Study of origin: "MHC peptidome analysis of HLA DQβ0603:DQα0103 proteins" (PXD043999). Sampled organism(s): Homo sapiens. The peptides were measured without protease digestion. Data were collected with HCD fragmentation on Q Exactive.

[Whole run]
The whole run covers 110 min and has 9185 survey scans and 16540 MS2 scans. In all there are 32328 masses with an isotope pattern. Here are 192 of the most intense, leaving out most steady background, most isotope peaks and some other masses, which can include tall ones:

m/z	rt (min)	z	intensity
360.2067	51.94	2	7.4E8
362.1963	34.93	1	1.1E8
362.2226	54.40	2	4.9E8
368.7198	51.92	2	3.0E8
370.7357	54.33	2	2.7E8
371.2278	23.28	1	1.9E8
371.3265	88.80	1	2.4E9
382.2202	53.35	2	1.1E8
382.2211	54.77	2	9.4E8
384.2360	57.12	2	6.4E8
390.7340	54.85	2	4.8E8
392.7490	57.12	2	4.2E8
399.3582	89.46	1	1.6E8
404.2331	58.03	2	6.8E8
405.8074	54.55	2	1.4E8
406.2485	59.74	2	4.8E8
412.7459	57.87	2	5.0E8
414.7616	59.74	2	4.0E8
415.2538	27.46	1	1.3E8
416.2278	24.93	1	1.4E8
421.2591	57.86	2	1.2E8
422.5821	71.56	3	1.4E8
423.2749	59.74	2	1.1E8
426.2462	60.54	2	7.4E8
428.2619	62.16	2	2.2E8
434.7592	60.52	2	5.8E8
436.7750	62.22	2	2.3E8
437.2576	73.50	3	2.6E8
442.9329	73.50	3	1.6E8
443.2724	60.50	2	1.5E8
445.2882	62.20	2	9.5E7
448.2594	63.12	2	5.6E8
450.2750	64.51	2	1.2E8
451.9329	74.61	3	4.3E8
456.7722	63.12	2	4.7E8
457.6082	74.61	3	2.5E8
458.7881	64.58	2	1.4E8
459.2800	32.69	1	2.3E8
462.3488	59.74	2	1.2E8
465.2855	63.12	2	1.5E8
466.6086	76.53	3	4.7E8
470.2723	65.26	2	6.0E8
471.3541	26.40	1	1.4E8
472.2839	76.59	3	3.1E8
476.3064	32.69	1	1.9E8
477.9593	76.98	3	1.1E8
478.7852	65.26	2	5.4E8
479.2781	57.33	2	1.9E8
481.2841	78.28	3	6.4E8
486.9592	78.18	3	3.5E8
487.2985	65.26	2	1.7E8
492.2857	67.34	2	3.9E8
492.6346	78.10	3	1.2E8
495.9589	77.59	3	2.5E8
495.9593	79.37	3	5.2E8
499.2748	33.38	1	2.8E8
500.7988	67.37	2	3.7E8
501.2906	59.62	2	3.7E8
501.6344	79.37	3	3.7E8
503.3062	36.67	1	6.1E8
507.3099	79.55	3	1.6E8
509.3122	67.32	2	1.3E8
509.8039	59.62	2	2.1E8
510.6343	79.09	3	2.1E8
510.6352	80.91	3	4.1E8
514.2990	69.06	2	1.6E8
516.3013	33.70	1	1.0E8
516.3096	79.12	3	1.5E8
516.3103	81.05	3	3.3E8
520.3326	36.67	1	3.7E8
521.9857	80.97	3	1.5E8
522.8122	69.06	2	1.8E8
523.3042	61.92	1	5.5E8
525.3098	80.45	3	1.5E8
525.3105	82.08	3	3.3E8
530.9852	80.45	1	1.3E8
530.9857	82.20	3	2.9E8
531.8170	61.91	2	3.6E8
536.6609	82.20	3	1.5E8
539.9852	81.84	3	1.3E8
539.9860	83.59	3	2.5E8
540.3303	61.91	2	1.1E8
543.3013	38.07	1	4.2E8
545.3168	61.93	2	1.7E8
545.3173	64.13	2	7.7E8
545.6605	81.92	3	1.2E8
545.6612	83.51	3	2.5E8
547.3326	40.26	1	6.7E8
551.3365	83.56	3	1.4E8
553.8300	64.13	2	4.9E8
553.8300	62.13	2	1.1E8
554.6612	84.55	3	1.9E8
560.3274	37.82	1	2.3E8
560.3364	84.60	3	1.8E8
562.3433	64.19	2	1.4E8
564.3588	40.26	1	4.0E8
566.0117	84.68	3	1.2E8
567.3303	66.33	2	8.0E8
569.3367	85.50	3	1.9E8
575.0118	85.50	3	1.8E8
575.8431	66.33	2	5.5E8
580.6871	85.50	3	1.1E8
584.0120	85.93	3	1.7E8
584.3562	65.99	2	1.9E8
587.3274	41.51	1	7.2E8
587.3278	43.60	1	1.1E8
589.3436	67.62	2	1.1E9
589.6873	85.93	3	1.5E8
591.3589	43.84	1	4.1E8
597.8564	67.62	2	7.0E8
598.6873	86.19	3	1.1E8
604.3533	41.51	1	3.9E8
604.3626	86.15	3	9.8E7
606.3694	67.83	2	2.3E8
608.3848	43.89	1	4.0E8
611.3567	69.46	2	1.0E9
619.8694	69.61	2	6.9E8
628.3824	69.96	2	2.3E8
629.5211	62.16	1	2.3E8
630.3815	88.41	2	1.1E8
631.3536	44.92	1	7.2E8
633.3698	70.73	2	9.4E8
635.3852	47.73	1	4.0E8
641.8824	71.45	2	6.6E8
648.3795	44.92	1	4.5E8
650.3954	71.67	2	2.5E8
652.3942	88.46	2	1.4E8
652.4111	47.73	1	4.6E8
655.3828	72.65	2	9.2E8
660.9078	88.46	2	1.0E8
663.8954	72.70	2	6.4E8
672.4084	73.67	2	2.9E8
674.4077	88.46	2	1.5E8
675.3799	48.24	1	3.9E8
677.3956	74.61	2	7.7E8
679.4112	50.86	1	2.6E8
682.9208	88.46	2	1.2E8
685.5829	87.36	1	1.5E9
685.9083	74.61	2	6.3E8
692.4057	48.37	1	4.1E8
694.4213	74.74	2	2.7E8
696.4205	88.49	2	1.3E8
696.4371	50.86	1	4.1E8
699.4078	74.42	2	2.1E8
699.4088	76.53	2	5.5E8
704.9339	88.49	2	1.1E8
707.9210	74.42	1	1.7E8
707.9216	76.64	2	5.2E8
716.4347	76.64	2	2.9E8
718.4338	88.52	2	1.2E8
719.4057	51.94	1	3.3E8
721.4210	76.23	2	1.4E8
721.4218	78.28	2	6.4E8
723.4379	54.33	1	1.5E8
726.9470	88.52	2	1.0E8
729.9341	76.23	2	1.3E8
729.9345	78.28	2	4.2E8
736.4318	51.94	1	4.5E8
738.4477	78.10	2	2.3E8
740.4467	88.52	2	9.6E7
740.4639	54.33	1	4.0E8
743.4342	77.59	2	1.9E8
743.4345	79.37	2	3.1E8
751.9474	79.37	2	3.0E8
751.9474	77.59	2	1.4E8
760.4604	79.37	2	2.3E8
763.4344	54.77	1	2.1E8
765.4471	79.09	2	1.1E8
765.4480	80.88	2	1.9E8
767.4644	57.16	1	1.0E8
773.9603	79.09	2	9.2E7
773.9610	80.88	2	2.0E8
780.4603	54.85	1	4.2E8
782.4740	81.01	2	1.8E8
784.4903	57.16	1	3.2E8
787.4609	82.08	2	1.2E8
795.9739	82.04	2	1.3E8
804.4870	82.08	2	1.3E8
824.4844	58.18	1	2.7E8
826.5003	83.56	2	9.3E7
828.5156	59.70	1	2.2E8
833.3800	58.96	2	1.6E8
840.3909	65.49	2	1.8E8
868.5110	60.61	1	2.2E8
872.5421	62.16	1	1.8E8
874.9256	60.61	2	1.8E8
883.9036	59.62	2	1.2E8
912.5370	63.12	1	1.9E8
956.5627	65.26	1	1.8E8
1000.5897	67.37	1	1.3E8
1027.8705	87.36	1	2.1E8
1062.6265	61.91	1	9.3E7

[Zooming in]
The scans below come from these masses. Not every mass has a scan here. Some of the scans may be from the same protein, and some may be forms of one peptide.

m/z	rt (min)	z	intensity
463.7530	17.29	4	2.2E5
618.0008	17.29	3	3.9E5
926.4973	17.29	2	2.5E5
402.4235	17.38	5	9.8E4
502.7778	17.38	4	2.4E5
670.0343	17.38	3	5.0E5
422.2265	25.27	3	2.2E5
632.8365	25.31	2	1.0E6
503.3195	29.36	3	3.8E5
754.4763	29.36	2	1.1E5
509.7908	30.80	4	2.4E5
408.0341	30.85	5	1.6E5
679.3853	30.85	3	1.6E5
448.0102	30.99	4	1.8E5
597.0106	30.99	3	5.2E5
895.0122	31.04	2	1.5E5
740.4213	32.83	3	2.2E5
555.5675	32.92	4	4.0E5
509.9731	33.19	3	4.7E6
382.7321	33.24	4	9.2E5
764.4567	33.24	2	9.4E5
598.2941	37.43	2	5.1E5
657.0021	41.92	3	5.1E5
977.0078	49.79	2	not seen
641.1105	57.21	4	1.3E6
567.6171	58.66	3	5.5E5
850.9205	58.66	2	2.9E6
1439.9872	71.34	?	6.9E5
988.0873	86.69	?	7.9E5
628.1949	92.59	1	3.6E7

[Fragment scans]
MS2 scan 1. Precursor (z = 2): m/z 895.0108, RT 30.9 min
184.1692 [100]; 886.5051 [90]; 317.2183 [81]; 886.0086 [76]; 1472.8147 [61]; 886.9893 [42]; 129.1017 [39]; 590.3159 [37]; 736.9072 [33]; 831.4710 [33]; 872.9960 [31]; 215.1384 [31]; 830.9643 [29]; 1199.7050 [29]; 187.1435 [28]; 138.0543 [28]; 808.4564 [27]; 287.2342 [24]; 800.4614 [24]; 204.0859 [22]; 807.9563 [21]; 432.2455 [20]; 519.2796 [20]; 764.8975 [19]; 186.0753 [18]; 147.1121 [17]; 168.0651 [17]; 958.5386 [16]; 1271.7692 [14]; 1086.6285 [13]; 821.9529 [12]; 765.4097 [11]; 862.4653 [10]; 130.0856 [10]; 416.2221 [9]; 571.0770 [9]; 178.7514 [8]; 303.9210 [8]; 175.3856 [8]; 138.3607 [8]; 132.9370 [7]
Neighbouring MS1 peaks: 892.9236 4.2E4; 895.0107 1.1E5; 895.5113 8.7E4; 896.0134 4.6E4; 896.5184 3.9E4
Potential peptides:
* TLVTRTQGTKIASDGLK (confidence 99%)
Assigned peaks:
147.1121	y1
317.2183	y3
432.2455	y4
519.2796	y5
590.3159	y6
215.1384	b2
800.4614	b7
958.5386	b9
1086.6285	b10
1199.7050	b11
1472.8147	b14
736.9072	b14 2+
765.4097	b15 2+
821.9529	b16 2+
129.1017	y1-H2O
130.0856	y1-NH3
187.1435	a2
886.0086	p-H2O 2+
886.5051	p-NH3 2+

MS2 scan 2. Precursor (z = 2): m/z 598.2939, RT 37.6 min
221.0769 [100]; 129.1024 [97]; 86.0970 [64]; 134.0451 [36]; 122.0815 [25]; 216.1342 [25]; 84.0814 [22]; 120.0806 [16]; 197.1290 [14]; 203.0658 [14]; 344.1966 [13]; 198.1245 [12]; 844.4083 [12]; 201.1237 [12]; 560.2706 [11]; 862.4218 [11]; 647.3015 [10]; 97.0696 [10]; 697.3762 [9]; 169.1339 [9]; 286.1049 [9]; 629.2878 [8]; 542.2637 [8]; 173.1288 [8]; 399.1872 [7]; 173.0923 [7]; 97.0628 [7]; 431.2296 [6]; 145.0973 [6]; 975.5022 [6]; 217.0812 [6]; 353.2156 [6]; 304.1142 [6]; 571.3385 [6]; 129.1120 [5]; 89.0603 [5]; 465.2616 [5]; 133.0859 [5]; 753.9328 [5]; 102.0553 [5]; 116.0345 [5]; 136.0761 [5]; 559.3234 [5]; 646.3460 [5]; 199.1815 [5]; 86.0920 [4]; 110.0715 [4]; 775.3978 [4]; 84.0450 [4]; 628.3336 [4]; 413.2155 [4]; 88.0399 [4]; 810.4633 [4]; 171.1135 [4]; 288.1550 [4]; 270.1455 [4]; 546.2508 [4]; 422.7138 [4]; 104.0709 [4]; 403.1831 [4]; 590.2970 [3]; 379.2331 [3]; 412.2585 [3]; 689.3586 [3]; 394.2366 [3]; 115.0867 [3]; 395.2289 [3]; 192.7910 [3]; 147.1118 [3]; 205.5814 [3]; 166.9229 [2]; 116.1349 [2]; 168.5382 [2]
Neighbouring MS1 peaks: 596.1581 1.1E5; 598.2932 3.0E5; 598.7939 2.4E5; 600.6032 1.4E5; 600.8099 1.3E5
Potential peptides:
* SKPVFSESLSD (confidence 90%)
Assigned peaks:
134.0451	y1
221.0769	y2
216.1342	b2
412.2585	b4
559.3234	b5
646.3460	b6
775.3978	b7
862.4218	b8
975.5022	b9
116.0345	y1-H2O
203.0658	y2-H2O
403.1831	y4-H2O
198.1245	b2-H2O
395.2289	b4-NH3
628.3336	b6-H2O
844.4083	b8-H2O
422.7138	b8-H2O 2+
169.1339	int. PV-CO
173.1288	int. SL-CO
197.1290	int. PV
201.1237	int. SL
217.0812	int. SE
270.1455	int. SLS-H2O
286.1049	int. SES-H2O
288.1550	int. SLS
304.1142	int. SES
344.1966	int. PVF
431.2296	int. PVFS
560.2706	int. PVFSE
647.3015	int. PVFSES
84.0450	imm E-H2O
84.0814	imm K-NH3
86.0970	imm L/I
88.0399	imm D
102.0553	imm E
120.0806	imm F

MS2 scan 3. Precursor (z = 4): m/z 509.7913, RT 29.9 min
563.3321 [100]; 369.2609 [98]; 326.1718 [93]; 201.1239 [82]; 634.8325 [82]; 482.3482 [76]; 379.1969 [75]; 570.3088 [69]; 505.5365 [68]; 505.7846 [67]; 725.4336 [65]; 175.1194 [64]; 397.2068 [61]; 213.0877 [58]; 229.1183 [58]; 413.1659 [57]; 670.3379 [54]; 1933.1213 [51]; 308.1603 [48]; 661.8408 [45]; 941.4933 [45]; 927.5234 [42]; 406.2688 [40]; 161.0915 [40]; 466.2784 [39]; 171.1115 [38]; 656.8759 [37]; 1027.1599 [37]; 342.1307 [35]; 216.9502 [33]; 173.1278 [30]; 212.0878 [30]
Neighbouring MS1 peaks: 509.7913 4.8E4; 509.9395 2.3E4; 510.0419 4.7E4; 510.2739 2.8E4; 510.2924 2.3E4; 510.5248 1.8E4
Potential peptides:
* RLVIQDKNKYNTPKYR (confidence 90%)
Assigned peaks:
175.1194	y1
466.2784	y3
563.3321	y4
941.4933	y7
369.2609	b3
482.3482	b4
725.4336	b6
505.5365	p-NH3 4+
505.7846	p-NH3 4+ 13C

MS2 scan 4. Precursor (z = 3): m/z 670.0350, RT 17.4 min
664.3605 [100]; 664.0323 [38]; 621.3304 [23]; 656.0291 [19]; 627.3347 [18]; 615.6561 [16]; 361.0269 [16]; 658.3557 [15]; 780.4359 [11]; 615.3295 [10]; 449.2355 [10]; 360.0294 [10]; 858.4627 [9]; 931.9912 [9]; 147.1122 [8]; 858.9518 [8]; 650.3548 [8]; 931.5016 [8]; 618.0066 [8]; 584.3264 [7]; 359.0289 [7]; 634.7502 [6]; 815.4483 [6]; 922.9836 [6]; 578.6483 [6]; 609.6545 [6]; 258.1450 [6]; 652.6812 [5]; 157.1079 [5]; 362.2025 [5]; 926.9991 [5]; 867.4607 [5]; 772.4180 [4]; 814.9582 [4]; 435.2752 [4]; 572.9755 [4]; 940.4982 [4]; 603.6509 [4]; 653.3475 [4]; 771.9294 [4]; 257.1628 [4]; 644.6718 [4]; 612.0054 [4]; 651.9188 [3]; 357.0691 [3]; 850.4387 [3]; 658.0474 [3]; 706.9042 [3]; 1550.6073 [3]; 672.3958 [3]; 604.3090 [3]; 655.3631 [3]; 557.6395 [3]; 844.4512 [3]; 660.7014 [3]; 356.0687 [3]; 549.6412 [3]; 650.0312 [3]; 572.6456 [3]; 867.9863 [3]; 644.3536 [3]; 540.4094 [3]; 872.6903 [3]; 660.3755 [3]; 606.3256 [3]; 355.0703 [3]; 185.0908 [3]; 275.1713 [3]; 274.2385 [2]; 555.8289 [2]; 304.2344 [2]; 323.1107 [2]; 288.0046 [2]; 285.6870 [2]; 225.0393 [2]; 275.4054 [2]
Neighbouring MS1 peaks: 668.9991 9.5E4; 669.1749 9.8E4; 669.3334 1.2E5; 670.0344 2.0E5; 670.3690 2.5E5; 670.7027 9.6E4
Potential peptides:
* RRLSSLRASTSKSESSQK (confidence 90%)
Assigned peaks:
147.1122	y1
275.1713	y2
362.2025	y3
449.2355	y4
157.1079	b2 2+
257.1628	b4 2+
435.2752	b7 2+
672.3958	b12 2+
780.4359	b14 2+
867.4607	b16 2+
931.5016	b17 2+
258.1450	y2-NH3
555.8289	b10-H2O 2+
706.9042	b13-H2O 2+
771.9294	b14-NH3 2+
858.4627	b16-H2O 2+
858.9518	b16-NH3 2+
922.9836	b17-NH3 2+
664.0323	p-H2O 3+
664.3605	p-NH3 3+

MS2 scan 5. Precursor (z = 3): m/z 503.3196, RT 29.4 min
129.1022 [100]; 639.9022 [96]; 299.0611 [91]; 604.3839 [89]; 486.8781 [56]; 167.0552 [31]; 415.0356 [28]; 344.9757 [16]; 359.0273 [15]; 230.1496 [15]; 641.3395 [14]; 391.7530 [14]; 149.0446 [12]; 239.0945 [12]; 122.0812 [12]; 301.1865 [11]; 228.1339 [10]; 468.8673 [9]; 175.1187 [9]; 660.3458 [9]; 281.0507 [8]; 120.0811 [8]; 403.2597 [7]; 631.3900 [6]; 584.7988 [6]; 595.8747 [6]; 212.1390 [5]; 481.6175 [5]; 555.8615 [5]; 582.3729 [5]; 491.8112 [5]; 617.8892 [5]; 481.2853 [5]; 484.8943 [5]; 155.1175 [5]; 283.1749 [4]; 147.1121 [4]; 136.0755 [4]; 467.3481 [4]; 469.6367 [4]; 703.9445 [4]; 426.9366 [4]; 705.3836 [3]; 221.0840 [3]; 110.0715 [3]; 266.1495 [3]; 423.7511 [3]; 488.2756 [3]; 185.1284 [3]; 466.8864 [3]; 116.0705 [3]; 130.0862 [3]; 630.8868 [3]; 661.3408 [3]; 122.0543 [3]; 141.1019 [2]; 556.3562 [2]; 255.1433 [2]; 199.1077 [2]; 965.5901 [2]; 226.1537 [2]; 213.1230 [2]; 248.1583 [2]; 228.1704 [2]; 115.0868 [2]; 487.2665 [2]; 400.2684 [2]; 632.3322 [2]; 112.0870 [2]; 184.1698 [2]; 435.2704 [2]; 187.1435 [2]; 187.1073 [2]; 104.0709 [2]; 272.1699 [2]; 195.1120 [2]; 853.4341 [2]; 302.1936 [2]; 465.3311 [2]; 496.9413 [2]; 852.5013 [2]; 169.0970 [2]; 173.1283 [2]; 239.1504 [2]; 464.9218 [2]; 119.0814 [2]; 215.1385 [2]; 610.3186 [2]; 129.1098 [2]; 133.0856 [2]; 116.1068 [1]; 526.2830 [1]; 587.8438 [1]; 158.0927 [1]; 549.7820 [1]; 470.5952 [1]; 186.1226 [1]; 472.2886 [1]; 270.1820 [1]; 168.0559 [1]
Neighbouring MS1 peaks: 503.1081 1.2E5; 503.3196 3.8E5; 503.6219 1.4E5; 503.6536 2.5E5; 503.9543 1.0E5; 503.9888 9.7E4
Potential peptides:
* TKAPKIQRLVTPR (confidence 99%)
Assigned peaks:
175.1187	y1
272.1699	y2
472.2886	y4
435.2704	y7 2+
491.8112	y8 2+
555.8615	y9 2+
604.3839	y10 2+
403.2597	y10 3+
639.9022	y11 2+
426.9366	y11 3+
703.9445	y12 2+
469.6367	y12 3+
230.1496	b2
301.1865	b3
158.0927	y1-NH3
255.1433	y2-NH3
228.1339	y4-NH3 2+
852.5013	y7-NH3
965.5901	y8-NH3
595.8747	y10-NH3 2+
631.3900	y11-NH3 2+
212.1390	b2-H2O
213.1230	b2-NH3
283.1749	b3-H2O
112.0870	imm R-NH3

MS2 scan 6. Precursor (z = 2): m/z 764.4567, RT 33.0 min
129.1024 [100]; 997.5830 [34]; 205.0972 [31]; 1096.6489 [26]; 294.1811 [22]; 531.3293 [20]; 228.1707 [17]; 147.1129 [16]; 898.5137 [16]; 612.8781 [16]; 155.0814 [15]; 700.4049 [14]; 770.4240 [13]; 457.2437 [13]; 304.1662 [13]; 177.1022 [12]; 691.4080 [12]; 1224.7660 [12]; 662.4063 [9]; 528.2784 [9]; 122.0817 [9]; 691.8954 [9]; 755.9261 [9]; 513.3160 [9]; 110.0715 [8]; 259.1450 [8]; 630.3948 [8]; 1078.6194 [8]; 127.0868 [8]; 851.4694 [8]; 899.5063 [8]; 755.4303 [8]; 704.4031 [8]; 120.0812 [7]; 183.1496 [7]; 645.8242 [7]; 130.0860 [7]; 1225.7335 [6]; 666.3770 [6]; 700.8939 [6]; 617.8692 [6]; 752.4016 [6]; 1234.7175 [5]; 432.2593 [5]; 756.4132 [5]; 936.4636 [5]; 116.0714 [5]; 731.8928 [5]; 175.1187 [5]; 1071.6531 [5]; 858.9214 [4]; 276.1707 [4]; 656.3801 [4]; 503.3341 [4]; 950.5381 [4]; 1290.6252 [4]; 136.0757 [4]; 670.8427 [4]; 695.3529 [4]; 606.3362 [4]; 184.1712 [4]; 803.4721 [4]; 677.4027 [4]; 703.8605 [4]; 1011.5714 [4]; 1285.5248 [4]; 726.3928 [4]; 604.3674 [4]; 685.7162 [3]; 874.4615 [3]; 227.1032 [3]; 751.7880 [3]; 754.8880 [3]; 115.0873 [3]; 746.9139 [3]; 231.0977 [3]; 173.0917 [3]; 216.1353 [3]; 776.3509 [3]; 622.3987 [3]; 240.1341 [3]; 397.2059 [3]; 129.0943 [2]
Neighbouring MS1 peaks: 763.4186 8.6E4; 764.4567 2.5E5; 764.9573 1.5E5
Potential peptides:
* GFVKVVKNKAYFK (confidence 99%)
Assigned peaks:
147.1129	y1
294.1811	y2
457.2437	y3
528.2784	y4
656.3801	y5
770.4240	y6
898.5137	y7
997.5830	y8
1096.6489	y9
612.8781	y10 2+
662.4063	y11 2+
205.0972	b2
304.1662	b3
432.2593	b4
531.3293	b5
630.3948	b6
1071.6531	b10
1234.7175	b11
617.8692	b11 2+
691.4080	b12 2+
129.1024	y1-H2O
130.0860	y1-NH3
604.3674	y10-NH3 2+
513.3160	b5-H2O
177.1022	a2
276.1707	a3
503.3341	a5
228.1707	int. VK
120.0812	imm F
136.0757	imm Y

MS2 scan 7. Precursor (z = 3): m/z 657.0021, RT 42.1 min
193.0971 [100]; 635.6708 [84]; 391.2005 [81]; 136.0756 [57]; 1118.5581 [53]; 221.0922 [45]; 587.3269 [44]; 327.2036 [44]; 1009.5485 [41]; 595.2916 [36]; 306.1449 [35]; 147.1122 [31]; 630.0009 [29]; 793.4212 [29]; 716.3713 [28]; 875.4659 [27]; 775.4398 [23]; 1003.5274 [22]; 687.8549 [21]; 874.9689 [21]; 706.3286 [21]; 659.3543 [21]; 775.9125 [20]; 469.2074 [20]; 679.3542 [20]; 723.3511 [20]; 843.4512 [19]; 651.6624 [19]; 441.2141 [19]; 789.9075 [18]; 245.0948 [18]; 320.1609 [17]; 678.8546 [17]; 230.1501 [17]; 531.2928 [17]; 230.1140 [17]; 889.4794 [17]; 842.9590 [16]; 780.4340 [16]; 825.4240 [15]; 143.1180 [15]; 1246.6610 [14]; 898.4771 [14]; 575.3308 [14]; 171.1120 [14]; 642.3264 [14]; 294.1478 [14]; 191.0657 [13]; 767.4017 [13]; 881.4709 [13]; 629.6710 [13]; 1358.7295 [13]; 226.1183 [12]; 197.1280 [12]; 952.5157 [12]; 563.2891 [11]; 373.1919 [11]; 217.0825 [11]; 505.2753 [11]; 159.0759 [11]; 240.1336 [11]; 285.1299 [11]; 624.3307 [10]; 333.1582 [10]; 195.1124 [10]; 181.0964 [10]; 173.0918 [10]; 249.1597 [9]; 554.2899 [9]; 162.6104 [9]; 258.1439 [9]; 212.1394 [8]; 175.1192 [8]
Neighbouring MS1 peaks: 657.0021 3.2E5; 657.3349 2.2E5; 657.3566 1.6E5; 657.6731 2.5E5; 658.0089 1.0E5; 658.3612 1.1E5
Potential peptides:
* GYVVRISGGNDKQGFPM[Oxidation]K (confidence 99%)
Assigned peaks:
147.1122	y1
294.1478	y2
391.2005	y3
595.2916	y5
723.3511	y6
825.4240	y15 2+
874.9689	y16 2+
221.0922	b2
320.1609	b3
575.3308	b5
775.4398	b7
889.4794	b9
1003.5274	b10
1118.5581	b11
1246.6610	b12
687.8549	b13 2+
716.3713	b14 2+
789.9075	b15 2+
230.1501	y2-CH4SO
327.2036	y3-CH4SO
373.1919	y3-H2O
531.2928	y5-CH4SO
659.3543	y6-CH4SO
706.3286	y6-NH3
793.4212	y15-CH4SO 2+
842.9590	y16-CH4SO 2+
678.8546	b13-H2O 2+
679.3542	b13-NH3 2+
193.0971	a2
635.6708	p-CH4SO 3+
240.1336	int. ISG-H2O
245.0948	int. PM[Oxidation]
258.1439	int. ISG
333.1582	int. QGF
136.0756	imm Y
875.4659	y16 2+ 13C

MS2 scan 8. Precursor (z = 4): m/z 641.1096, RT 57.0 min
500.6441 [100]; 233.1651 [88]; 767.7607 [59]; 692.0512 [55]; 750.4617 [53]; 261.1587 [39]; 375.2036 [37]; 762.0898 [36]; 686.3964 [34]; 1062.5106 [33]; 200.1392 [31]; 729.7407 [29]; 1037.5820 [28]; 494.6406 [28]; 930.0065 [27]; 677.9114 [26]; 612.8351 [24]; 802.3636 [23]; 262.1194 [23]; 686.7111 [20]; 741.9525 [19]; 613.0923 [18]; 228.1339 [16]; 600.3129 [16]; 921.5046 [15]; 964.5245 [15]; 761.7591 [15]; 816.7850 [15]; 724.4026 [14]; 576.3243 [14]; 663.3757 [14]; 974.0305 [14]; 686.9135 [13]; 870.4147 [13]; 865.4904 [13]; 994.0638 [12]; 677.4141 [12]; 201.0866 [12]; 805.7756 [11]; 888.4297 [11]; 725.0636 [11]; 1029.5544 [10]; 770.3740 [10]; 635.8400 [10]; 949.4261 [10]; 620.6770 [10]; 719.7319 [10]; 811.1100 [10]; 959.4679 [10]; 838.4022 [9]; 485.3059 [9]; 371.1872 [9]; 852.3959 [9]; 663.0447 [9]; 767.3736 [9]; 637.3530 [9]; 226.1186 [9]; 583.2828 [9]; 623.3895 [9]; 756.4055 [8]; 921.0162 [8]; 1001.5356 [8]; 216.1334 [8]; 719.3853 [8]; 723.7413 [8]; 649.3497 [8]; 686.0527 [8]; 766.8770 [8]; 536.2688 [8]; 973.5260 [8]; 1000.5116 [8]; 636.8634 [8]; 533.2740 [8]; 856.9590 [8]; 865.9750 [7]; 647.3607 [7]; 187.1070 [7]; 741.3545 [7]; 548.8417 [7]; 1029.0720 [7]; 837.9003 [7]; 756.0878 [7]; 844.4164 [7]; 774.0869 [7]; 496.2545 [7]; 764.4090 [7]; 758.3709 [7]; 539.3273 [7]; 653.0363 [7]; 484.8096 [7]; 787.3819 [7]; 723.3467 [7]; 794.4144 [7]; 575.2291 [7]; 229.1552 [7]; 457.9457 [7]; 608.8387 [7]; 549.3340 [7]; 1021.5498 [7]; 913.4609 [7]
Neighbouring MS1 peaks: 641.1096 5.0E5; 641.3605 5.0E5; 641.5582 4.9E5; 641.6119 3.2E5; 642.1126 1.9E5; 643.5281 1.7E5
Potential peptides:
* LFNLSKEDDVRQYVVRKPLNK (confidence 90%)
Assigned peaks:
750.4617	y12 2+
500.6441	y12 3+
865.4904	y14 2+
930.0065	y15 2+
994.0638	y16 2+
663.0447	y16 3+
1037.5820	y17 2+
692.0512	y17 3+
729.7407	y18 3+
816.7850	y20 3+
612.8351	y20 4+
261.1587	b2
375.2036	b3
1062.5106	b9
767.7607	b19 3+
805.7756	b20 3+
741.9525	y12-NH3 2+
921.0162	y15-H2O 2+
921.5046	y15-NH3 2+
1029.0720	y17-NH3 2+
686.3964	b6-NH3
233.1651	a2
200.1392	int. NL-CO
216.1334	int. SK
228.1339	int. NL
262.1194	int. FN
663.3757	y16 3+ 13C

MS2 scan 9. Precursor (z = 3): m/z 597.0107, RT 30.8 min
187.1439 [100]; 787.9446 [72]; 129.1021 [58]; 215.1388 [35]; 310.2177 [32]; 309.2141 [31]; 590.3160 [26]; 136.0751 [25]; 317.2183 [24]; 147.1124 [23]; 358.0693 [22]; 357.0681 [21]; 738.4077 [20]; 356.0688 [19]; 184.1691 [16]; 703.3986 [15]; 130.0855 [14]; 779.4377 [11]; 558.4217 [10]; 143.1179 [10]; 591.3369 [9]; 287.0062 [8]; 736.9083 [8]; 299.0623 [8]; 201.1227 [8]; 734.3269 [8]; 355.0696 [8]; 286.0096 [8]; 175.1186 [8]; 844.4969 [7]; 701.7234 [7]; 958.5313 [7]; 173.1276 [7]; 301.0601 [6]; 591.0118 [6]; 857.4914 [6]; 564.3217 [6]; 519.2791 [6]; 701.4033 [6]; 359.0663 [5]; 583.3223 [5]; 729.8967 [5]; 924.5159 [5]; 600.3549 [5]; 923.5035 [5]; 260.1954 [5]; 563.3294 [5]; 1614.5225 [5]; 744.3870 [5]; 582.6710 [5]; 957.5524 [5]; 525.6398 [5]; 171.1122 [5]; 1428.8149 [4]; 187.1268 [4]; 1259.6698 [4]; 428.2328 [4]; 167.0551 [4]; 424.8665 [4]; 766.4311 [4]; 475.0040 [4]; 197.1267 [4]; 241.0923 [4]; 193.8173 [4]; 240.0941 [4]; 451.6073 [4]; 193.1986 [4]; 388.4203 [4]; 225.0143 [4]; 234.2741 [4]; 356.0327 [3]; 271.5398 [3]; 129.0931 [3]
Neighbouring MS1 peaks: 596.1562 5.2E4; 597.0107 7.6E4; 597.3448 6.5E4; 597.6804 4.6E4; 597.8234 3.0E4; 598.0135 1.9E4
Same neutral mass as scan 1, in a different charge state and at about the same time. The peaks in common include that scan's b2, b9, b14 2+, y1, y3, y5 and y6.
Potential peptides:
* TLVTRTQGTKIASDGLK (confidence 99%)
Assigned peaks:
147.1124	y1
260.1954	y2
317.2183	y3
519.2791	y5
590.3160	y6
703.3986	y7
738.4077	y14 2+
787.9446	y15 2+
844.4969	y16 2+
563.3294	y16 3+
215.1388	b2
857.4914	b8
958.5313	b9
600.3549	b11 2+
736.9083	b14 2+
129.1021	y1-H2O
130.0855	y1-NH3
729.8967	y14-NH3 2+
779.4377	y15-NH3 2+
197.1267	b2-H2O
187.1439	a2
591.0118	p-H2O 3+
591.3369	p-NH3 3+
143.1179	int. GL-CO
171.1122	int. GL
173.1276	int. VT-CO
201.1227	int. VT

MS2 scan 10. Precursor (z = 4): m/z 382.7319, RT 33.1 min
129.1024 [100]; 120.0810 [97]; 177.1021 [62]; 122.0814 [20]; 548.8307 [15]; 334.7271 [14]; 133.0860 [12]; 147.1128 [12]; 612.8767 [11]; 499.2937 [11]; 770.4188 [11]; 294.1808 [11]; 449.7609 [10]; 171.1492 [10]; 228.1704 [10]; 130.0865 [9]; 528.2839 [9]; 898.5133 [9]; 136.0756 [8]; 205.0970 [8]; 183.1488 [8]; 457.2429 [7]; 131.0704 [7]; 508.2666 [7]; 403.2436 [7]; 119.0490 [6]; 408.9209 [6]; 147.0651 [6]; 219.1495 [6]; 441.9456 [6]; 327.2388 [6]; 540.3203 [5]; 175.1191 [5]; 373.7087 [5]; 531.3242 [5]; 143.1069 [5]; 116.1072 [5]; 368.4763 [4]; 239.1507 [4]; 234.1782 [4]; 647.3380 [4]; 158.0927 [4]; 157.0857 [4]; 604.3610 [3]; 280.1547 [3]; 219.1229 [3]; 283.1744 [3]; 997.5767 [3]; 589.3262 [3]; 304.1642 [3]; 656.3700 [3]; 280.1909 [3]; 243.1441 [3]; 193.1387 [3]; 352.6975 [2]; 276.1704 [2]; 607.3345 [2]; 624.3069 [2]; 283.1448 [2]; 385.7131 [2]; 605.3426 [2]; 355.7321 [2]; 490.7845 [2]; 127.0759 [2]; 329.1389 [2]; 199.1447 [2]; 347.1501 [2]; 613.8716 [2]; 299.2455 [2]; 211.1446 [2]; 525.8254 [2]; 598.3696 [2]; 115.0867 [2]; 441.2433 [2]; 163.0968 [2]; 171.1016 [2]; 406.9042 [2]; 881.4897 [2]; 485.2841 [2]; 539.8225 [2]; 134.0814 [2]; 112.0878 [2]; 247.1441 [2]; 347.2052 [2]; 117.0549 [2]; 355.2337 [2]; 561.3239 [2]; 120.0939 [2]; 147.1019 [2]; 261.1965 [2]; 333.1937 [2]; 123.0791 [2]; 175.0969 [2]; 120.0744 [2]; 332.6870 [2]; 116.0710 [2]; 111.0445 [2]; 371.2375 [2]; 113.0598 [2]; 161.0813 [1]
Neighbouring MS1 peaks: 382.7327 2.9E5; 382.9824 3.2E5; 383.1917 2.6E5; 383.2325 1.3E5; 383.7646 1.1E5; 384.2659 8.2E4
Same neutral mass as scan 6, at another charge and at about the same time. Recurring here: scan 6's y2, y3, y4, y5, y6, y7, y8 and y10 2+.
Potential peptides:
* GFVKVVKNKAYFK (confidence 99%)
Assigned peaks:
147.1128	y1
294.1808	y2
457.2429	y3
528.2839	y4
656.3700	y5
770.4188	y6
385.7131	y6 2+
898.5133	y7
449.7609	y7 2+
997.5767	y8
499.2937	y8 2+
333.1937	y8 3+
548.8307	y9 2+
612.8767	y10 2+
408.9209	y10 3+
441.9456	y11 3+
368.4763	y12 4+
205.0970	b2
304.1642	b3
531.3242	b5
129.1024	y1-H2O
130.0865	y1-NH3
881.4897	y7-NH3
441.2433	y7-NH3 2+
490.7845	y8-NH3 2+
540.3203	y9-NH3 2+
604.3610	y10-NH3 2+
371.2375	b7-NH3 2+
177.1021	a2
276.1704	a3
171.1492	int. VV-CO
199.1447	int. VV
219.1495	int. FV-CO
228.1704	int. VK
243.1441	int. KN
247.1441	int. FV
327.2388	int. VKV
120.0810	imm F
136.0756	imm Y

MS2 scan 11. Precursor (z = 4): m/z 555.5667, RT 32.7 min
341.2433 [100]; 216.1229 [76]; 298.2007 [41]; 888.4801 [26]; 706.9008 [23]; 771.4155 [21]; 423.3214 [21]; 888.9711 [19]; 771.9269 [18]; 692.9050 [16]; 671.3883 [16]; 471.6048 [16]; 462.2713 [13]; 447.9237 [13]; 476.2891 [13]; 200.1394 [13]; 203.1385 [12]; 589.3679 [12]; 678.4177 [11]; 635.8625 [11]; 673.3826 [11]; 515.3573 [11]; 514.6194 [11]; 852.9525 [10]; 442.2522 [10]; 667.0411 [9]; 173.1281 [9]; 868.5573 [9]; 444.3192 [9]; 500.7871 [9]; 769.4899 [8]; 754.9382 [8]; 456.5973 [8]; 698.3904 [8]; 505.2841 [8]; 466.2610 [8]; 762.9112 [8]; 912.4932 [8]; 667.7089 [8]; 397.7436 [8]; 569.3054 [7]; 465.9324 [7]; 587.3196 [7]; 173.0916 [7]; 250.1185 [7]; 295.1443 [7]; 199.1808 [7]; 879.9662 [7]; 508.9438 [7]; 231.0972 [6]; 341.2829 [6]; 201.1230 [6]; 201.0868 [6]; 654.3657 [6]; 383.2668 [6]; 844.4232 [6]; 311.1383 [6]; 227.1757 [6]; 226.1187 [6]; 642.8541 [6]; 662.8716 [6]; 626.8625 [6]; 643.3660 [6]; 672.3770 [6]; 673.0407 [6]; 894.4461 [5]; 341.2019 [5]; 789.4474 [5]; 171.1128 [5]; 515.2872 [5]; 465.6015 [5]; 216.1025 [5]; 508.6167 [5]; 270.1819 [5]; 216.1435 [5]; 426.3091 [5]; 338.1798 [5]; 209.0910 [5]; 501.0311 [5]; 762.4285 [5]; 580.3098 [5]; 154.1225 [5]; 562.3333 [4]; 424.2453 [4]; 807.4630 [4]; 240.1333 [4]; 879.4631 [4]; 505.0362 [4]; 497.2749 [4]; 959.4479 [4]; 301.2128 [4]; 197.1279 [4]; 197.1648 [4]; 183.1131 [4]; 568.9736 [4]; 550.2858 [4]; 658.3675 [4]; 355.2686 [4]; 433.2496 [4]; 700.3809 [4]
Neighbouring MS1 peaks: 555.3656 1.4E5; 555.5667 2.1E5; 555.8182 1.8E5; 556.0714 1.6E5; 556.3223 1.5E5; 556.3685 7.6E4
Potential peptides:
* KQRTKKNKEEAAEYAKLLA (confidence 90%)
Assigned peaks:
203.1385	y2
444.3192	y4
515.3573	y5
678.4177	y6
807.4630	y7
635.8625	b10 2+
424.2453	b10 3+
671.3883	b11 2+
447.9237	b11 3+
706.9008	b12 2+
471.6048	b12 3+
771.4155	b13 2+
514.6194	b13 3+
852.9525	b14 2+
568.9736	b14 3+
888.4801	b15 2+
673.0407	b17 3+
426.3091	y4-H2O
789.4474	y7-H2O
466.2610	y9-H2O 2+
240.1333	b2-NH3
497.2749	b4-NH3
562.3333	b9-H2O 2+
626.8625	b10-H2O 2+
662.8716	b11-NH3 2+
698.3904	b12-NH3 2+
762.4285	b13-H2O 2+
762.9112	b13-NH3 2+
879.4631	b15-H2O 2+
879.9662	b15-NH3 2+
355.2686	int. KLL
476.2891	int. YAKL
569.3054	b14 3+ 13C

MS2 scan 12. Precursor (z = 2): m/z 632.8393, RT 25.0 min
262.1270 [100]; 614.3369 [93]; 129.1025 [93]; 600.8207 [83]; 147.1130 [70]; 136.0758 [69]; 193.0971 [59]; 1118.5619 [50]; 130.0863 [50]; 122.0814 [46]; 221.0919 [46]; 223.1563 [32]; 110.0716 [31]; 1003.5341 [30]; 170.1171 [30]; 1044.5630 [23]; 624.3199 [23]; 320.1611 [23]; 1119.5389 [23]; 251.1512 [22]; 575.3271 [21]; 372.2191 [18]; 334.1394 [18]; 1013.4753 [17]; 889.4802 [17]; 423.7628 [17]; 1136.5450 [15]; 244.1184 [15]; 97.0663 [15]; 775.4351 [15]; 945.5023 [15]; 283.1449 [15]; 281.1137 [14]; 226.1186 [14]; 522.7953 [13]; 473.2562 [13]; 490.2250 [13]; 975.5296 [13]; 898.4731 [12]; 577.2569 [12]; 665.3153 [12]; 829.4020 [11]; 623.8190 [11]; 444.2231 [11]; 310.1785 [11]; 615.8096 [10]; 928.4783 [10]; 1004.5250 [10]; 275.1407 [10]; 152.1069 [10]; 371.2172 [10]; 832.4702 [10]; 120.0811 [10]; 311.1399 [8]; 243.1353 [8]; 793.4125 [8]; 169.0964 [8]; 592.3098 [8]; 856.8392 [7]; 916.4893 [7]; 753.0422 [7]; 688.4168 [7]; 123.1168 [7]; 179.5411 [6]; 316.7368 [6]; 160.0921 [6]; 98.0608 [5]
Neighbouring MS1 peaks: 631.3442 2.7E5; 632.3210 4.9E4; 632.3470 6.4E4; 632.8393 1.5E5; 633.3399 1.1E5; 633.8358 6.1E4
Compared with scan 7, this peptide measures about 704.32 Da lighter. Shared peaks include scan 7's b2, b3, b5, b7, b9, b10, b11 and y1. Moved by the same mass, divided by the ion's charge: scan 7's y15 2+ to 473.2562 (y9 2+ here), y16 2+ to 522.7953 (y10 2+ here).
Potential peptides:
* GYVVRISGGNDK (confidence 90%)
Assigned peaks:
147.1130	y1
490.2250	y5
577.2569	y6
945.5023	y9
473.2562	y9 2+
1044.5630	y10
522.7953	y10 2+
221.0919	b2
320.1611	b3
575.3271	b5
688.4168	b6
775.4351	b7
832.4702	b8
889.4802	b9
1003.5341	b10
1118.5619	b11
129.1025	y1-H2O
130.0863	y1-NH3
829.4020	y8-NH3
928.4783	y9-NH3
193.0971	a2
975.5296	a10
623.8190	p-H2O 2+
624.3199	p-NH3 2+
136.0758	imm Y

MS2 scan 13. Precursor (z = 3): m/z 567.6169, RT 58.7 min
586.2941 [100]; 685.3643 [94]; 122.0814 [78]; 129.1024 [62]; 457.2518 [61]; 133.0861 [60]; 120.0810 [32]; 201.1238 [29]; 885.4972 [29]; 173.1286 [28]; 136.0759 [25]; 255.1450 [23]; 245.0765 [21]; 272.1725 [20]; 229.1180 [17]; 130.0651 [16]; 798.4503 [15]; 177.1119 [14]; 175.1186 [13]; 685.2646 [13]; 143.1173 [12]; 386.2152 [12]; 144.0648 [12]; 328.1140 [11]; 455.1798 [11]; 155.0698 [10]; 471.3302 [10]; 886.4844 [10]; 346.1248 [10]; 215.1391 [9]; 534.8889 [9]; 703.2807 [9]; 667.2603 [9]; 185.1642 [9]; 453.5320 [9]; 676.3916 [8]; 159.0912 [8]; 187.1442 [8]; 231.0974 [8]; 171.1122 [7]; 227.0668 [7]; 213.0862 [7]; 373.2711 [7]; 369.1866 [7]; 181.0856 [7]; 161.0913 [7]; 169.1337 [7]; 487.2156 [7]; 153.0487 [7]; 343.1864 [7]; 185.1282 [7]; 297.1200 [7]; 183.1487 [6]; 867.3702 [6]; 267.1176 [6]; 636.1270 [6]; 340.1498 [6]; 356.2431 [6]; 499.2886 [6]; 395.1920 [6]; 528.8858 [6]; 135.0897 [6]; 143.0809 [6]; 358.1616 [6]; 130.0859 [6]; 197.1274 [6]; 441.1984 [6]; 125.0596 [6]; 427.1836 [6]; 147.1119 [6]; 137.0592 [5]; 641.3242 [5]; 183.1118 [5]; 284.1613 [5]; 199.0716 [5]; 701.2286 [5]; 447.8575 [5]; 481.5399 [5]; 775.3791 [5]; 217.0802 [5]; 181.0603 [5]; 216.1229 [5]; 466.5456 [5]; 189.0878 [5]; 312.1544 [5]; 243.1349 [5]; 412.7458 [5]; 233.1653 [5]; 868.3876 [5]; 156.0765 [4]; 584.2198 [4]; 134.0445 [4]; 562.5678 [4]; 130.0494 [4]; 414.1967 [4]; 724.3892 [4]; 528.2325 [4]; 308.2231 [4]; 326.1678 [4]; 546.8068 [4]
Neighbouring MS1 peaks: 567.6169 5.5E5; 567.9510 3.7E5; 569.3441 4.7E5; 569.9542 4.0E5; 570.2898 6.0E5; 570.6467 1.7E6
Potential peptides:
* EDLDETISIVEANPR (confidence 99%)
Assigned peaks:
175.1186	y1
272.1725	y2
386.2152	y3
457.2518	y4
586.2941	y5
685.3643	y6
343.1864	y6 2+
798.4503	y7
245.0765	b2
358.1616	b3
703.2807	b6
255.1450	y2-NH3
369.1866	y3-NH3
227.0668	b2-H2O
340.1498	b3-H2O
455.1798	b4-H2O
584.2198	b5-H2O
685.2646	b6-H2O
217.0802	a2
328.1140	int. DET-H2O
346.1248	int. DET
414.1967	int. VEAN

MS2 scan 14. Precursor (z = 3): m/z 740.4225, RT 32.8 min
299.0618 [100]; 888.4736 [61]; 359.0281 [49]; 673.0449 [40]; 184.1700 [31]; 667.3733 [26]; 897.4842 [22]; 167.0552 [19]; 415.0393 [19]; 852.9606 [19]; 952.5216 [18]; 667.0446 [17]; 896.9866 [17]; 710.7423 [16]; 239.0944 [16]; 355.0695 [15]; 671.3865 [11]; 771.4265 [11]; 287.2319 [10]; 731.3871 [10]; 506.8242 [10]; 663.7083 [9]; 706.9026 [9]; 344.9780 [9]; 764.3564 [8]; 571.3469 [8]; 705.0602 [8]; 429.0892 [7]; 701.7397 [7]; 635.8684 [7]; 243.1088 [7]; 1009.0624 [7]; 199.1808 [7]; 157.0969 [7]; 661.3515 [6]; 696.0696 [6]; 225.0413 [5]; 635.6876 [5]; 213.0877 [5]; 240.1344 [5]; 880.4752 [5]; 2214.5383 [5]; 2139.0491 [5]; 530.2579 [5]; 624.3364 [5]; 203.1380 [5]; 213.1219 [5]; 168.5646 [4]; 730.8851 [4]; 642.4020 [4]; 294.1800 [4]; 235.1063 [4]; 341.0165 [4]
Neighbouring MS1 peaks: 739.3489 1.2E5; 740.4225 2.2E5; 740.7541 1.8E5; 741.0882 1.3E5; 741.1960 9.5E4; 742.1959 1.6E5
Same neutral mass as scan 11, in a different charge state and at about the same time. Recurring here: that scan's b10 2+, b11 2+, b12 2+, b13 2+, b14 2+, b15 2+ and y2.
Potential peptides:
* KQRTKKNKEEAAEYAKLLA (confidence 99%)
Assigned peaks:
203.1380	y2
642.4020	b5
506.8242	b8 2+
571.3469	b9 2+
635.8684	b10 2+
671.3865	b11 2+
706.9026	b12 2+
771.4265	b13 2+
852.9606	b14 2+
888.4736	b15 2+
952.5216	b16 2+
1009.0624	b17 2+
240.1344	b2-NH3

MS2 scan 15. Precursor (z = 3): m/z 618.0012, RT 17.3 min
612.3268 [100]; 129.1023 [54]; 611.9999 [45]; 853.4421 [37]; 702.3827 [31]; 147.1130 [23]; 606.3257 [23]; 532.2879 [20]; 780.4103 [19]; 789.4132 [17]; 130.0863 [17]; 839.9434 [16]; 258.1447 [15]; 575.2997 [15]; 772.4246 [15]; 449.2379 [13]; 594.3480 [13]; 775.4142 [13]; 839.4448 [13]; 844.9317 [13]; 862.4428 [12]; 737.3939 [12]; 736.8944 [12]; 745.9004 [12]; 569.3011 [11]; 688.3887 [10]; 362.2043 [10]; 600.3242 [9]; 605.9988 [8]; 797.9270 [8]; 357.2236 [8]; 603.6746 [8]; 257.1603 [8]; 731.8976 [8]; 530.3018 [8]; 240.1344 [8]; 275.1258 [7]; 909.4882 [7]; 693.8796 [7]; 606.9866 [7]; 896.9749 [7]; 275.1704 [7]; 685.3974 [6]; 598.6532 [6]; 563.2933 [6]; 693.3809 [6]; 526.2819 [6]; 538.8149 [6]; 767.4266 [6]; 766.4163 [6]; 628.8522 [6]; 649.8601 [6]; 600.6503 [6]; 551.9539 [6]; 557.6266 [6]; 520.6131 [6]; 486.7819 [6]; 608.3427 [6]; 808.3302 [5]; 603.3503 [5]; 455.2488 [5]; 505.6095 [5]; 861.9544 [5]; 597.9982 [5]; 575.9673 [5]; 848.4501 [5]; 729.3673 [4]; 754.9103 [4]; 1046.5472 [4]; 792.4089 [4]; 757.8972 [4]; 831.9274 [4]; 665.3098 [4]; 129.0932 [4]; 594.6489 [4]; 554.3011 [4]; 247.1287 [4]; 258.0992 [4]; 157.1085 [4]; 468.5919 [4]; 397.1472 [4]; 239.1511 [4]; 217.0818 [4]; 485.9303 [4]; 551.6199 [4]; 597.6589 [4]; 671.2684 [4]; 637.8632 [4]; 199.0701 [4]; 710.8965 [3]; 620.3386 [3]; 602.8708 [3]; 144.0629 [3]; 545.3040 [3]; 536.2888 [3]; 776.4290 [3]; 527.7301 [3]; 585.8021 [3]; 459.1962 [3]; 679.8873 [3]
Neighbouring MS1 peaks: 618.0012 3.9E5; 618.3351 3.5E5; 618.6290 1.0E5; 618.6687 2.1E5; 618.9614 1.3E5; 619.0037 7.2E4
Against scan 4, this peptide measures about 156.10 Da lighter. Shared peaks include that scan's y1, y2, y3 and y4. Moved by the same mass, divided by the ion's charge: that scan's b12 2+ to 594.3480 (b11 2+ here), b14 2+ to 702.3827 (b13 2+ here), b16 2+ to 789.4132 (b15 2+ here), b17 2+ to 853.4421 (b16 2+ here).
Potential peptides:
* RLSSLRASTSKSESSQK (confidence 99%)
Assigned peaks:
147.1130	y1
275.1704	y2
362.2043	y3
449.2379	y4
665.3098	y6
848.4501	y16 2+
357.2236	b3
486.7819	b9 2+
530.3018	b10 2+
594.3480	b11 2+
637.8632	b12 2+
702.3827	b13 2+
745.9004	b14 2+
789.4132	b15 2+
853.4421	b16 2+
129.1023	y1-H2O
130.0863	y1-NH3
257.1603	y2-H2O
258.1447	y2-NH3
839.4448	y16-H2O 2+
839.9434	y16-NH3 2+
628.8522	b12-H2O 2+
693.3809	b13-H2O 2+
693.8796	b13-NH3 2+
736.8944	b14-H2O 2+
737.3939	b14-NH3 2+
780.4103	b15-H2O 2+
844.9317	b16-NH3 2+
611.9999	p-H2O 3+
612.3268	p-NH3 3+
199.0701	int. SE-H2O
217.0818	int. SE

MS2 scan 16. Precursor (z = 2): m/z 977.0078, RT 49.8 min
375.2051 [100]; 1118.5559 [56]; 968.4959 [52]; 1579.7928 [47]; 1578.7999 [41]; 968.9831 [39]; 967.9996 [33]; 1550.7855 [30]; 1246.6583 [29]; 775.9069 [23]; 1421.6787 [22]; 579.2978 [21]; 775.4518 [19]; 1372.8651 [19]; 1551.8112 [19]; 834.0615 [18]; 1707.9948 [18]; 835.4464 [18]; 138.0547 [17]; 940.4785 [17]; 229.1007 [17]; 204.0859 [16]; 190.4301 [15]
Relative to scan 7, the neutral mass is about 15.98 Da lighter. The peaks in common include scan 7's b7, b11 and b12. Moved by the same mass: that scan's y5 to 579.2978.
Potential peptides:
* GYVVRISGGNDKQGFPMK (confidence 90%)
Assigned peaks:
375.2051	y3
579.2978	y5
835.4464	y7
775.4518	b7
1118.5559	b11
1246.6583	b12
1578.7999	b15
967.9996	p-H2O 2+
968.4959	p-NH3 2+
229.1007	int. PM
1579.7928	b15 13C

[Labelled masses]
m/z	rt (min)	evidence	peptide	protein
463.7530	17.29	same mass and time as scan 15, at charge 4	RLSSLRASTSKSESSQK	RPS6
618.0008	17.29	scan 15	RLSSLRASTSKSESSQK	RPS6
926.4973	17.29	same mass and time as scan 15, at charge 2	RLSSLRASTSKSESSQK	RPS6
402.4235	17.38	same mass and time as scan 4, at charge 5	RRLSSLRASTSKSESSQK	RPS6
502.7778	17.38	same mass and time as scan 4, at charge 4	RRLSSLRASTSKSESSQK	RPS6
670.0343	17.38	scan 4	RRLSSLRASTSKSESSQK	RPS6
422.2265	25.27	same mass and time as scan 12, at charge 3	GYVVRISGGNDK	RPS6
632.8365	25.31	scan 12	GYVVRISGGNDK	RPS6
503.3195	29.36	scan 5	TKAPKIQRLVTPR	RPS6
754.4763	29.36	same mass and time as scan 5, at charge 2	TKAPKIQRLVTPR	RPS6
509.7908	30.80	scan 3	RLVIQDKNKYNTPKYR	RPL5
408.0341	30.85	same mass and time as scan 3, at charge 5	RLVIQDKNKYNTPKYR	RPL5
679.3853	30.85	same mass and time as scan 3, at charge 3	RLVIQDKNKYNTPKYR	RPL5
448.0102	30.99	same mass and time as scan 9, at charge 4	TLVTRTQGTKIASDGLK	RPS3A
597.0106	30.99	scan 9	TLVTRTQGTKIASDGLK	RPS3A
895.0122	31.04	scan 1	TLVTRTQGTKIASDGLK	RPS3A
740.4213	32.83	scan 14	KQRTKKNKEEAAEYAKLLA	RPS6
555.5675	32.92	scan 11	KQRTKKNKEEAAEYAKLLA	RPS6
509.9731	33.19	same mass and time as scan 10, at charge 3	GFVKVVKNKAYFK	RPL5
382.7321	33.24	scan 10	GFVKVVKNKAYFK	RPL5
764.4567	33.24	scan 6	GFVKVVKNKAYFK	RPL5
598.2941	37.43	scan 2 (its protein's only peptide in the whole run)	SKPVFSESLSD	TIMM8A (rests on one peptide)
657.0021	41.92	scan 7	GYVVRISGGNDKQGFPM[Oxidation]K	RPS6
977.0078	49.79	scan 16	GYVVRISGGNDKQGFPMK	RPS6
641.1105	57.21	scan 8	LFNLSKEDDVRQYVVRKPLNK	RPS6
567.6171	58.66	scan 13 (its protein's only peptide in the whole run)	EDLDETISIVEANPR	STX6 (rests on one peptide)
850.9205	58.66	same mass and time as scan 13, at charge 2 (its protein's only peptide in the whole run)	EDLDETISIVEANPR	STX6 (rests on one peptide)
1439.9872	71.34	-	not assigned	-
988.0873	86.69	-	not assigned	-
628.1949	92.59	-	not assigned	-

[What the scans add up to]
- Scans 3, 6 and 10: 2 peptides of Large ribosomal subunit protein uL18 (RPL5, P46777). These scans cover residues 2-14 and 35-50 of its 297 residues.
- Scans 4, 5, 7, 8, 11, 12, 14, 15 and 16: 7 peptides of Small ribosomal subunit protein eS6 (RPS6, P62753). These scans cover residues 47-64, 144-164, 171-183, 196-214 and 232-249 of its 249 residues.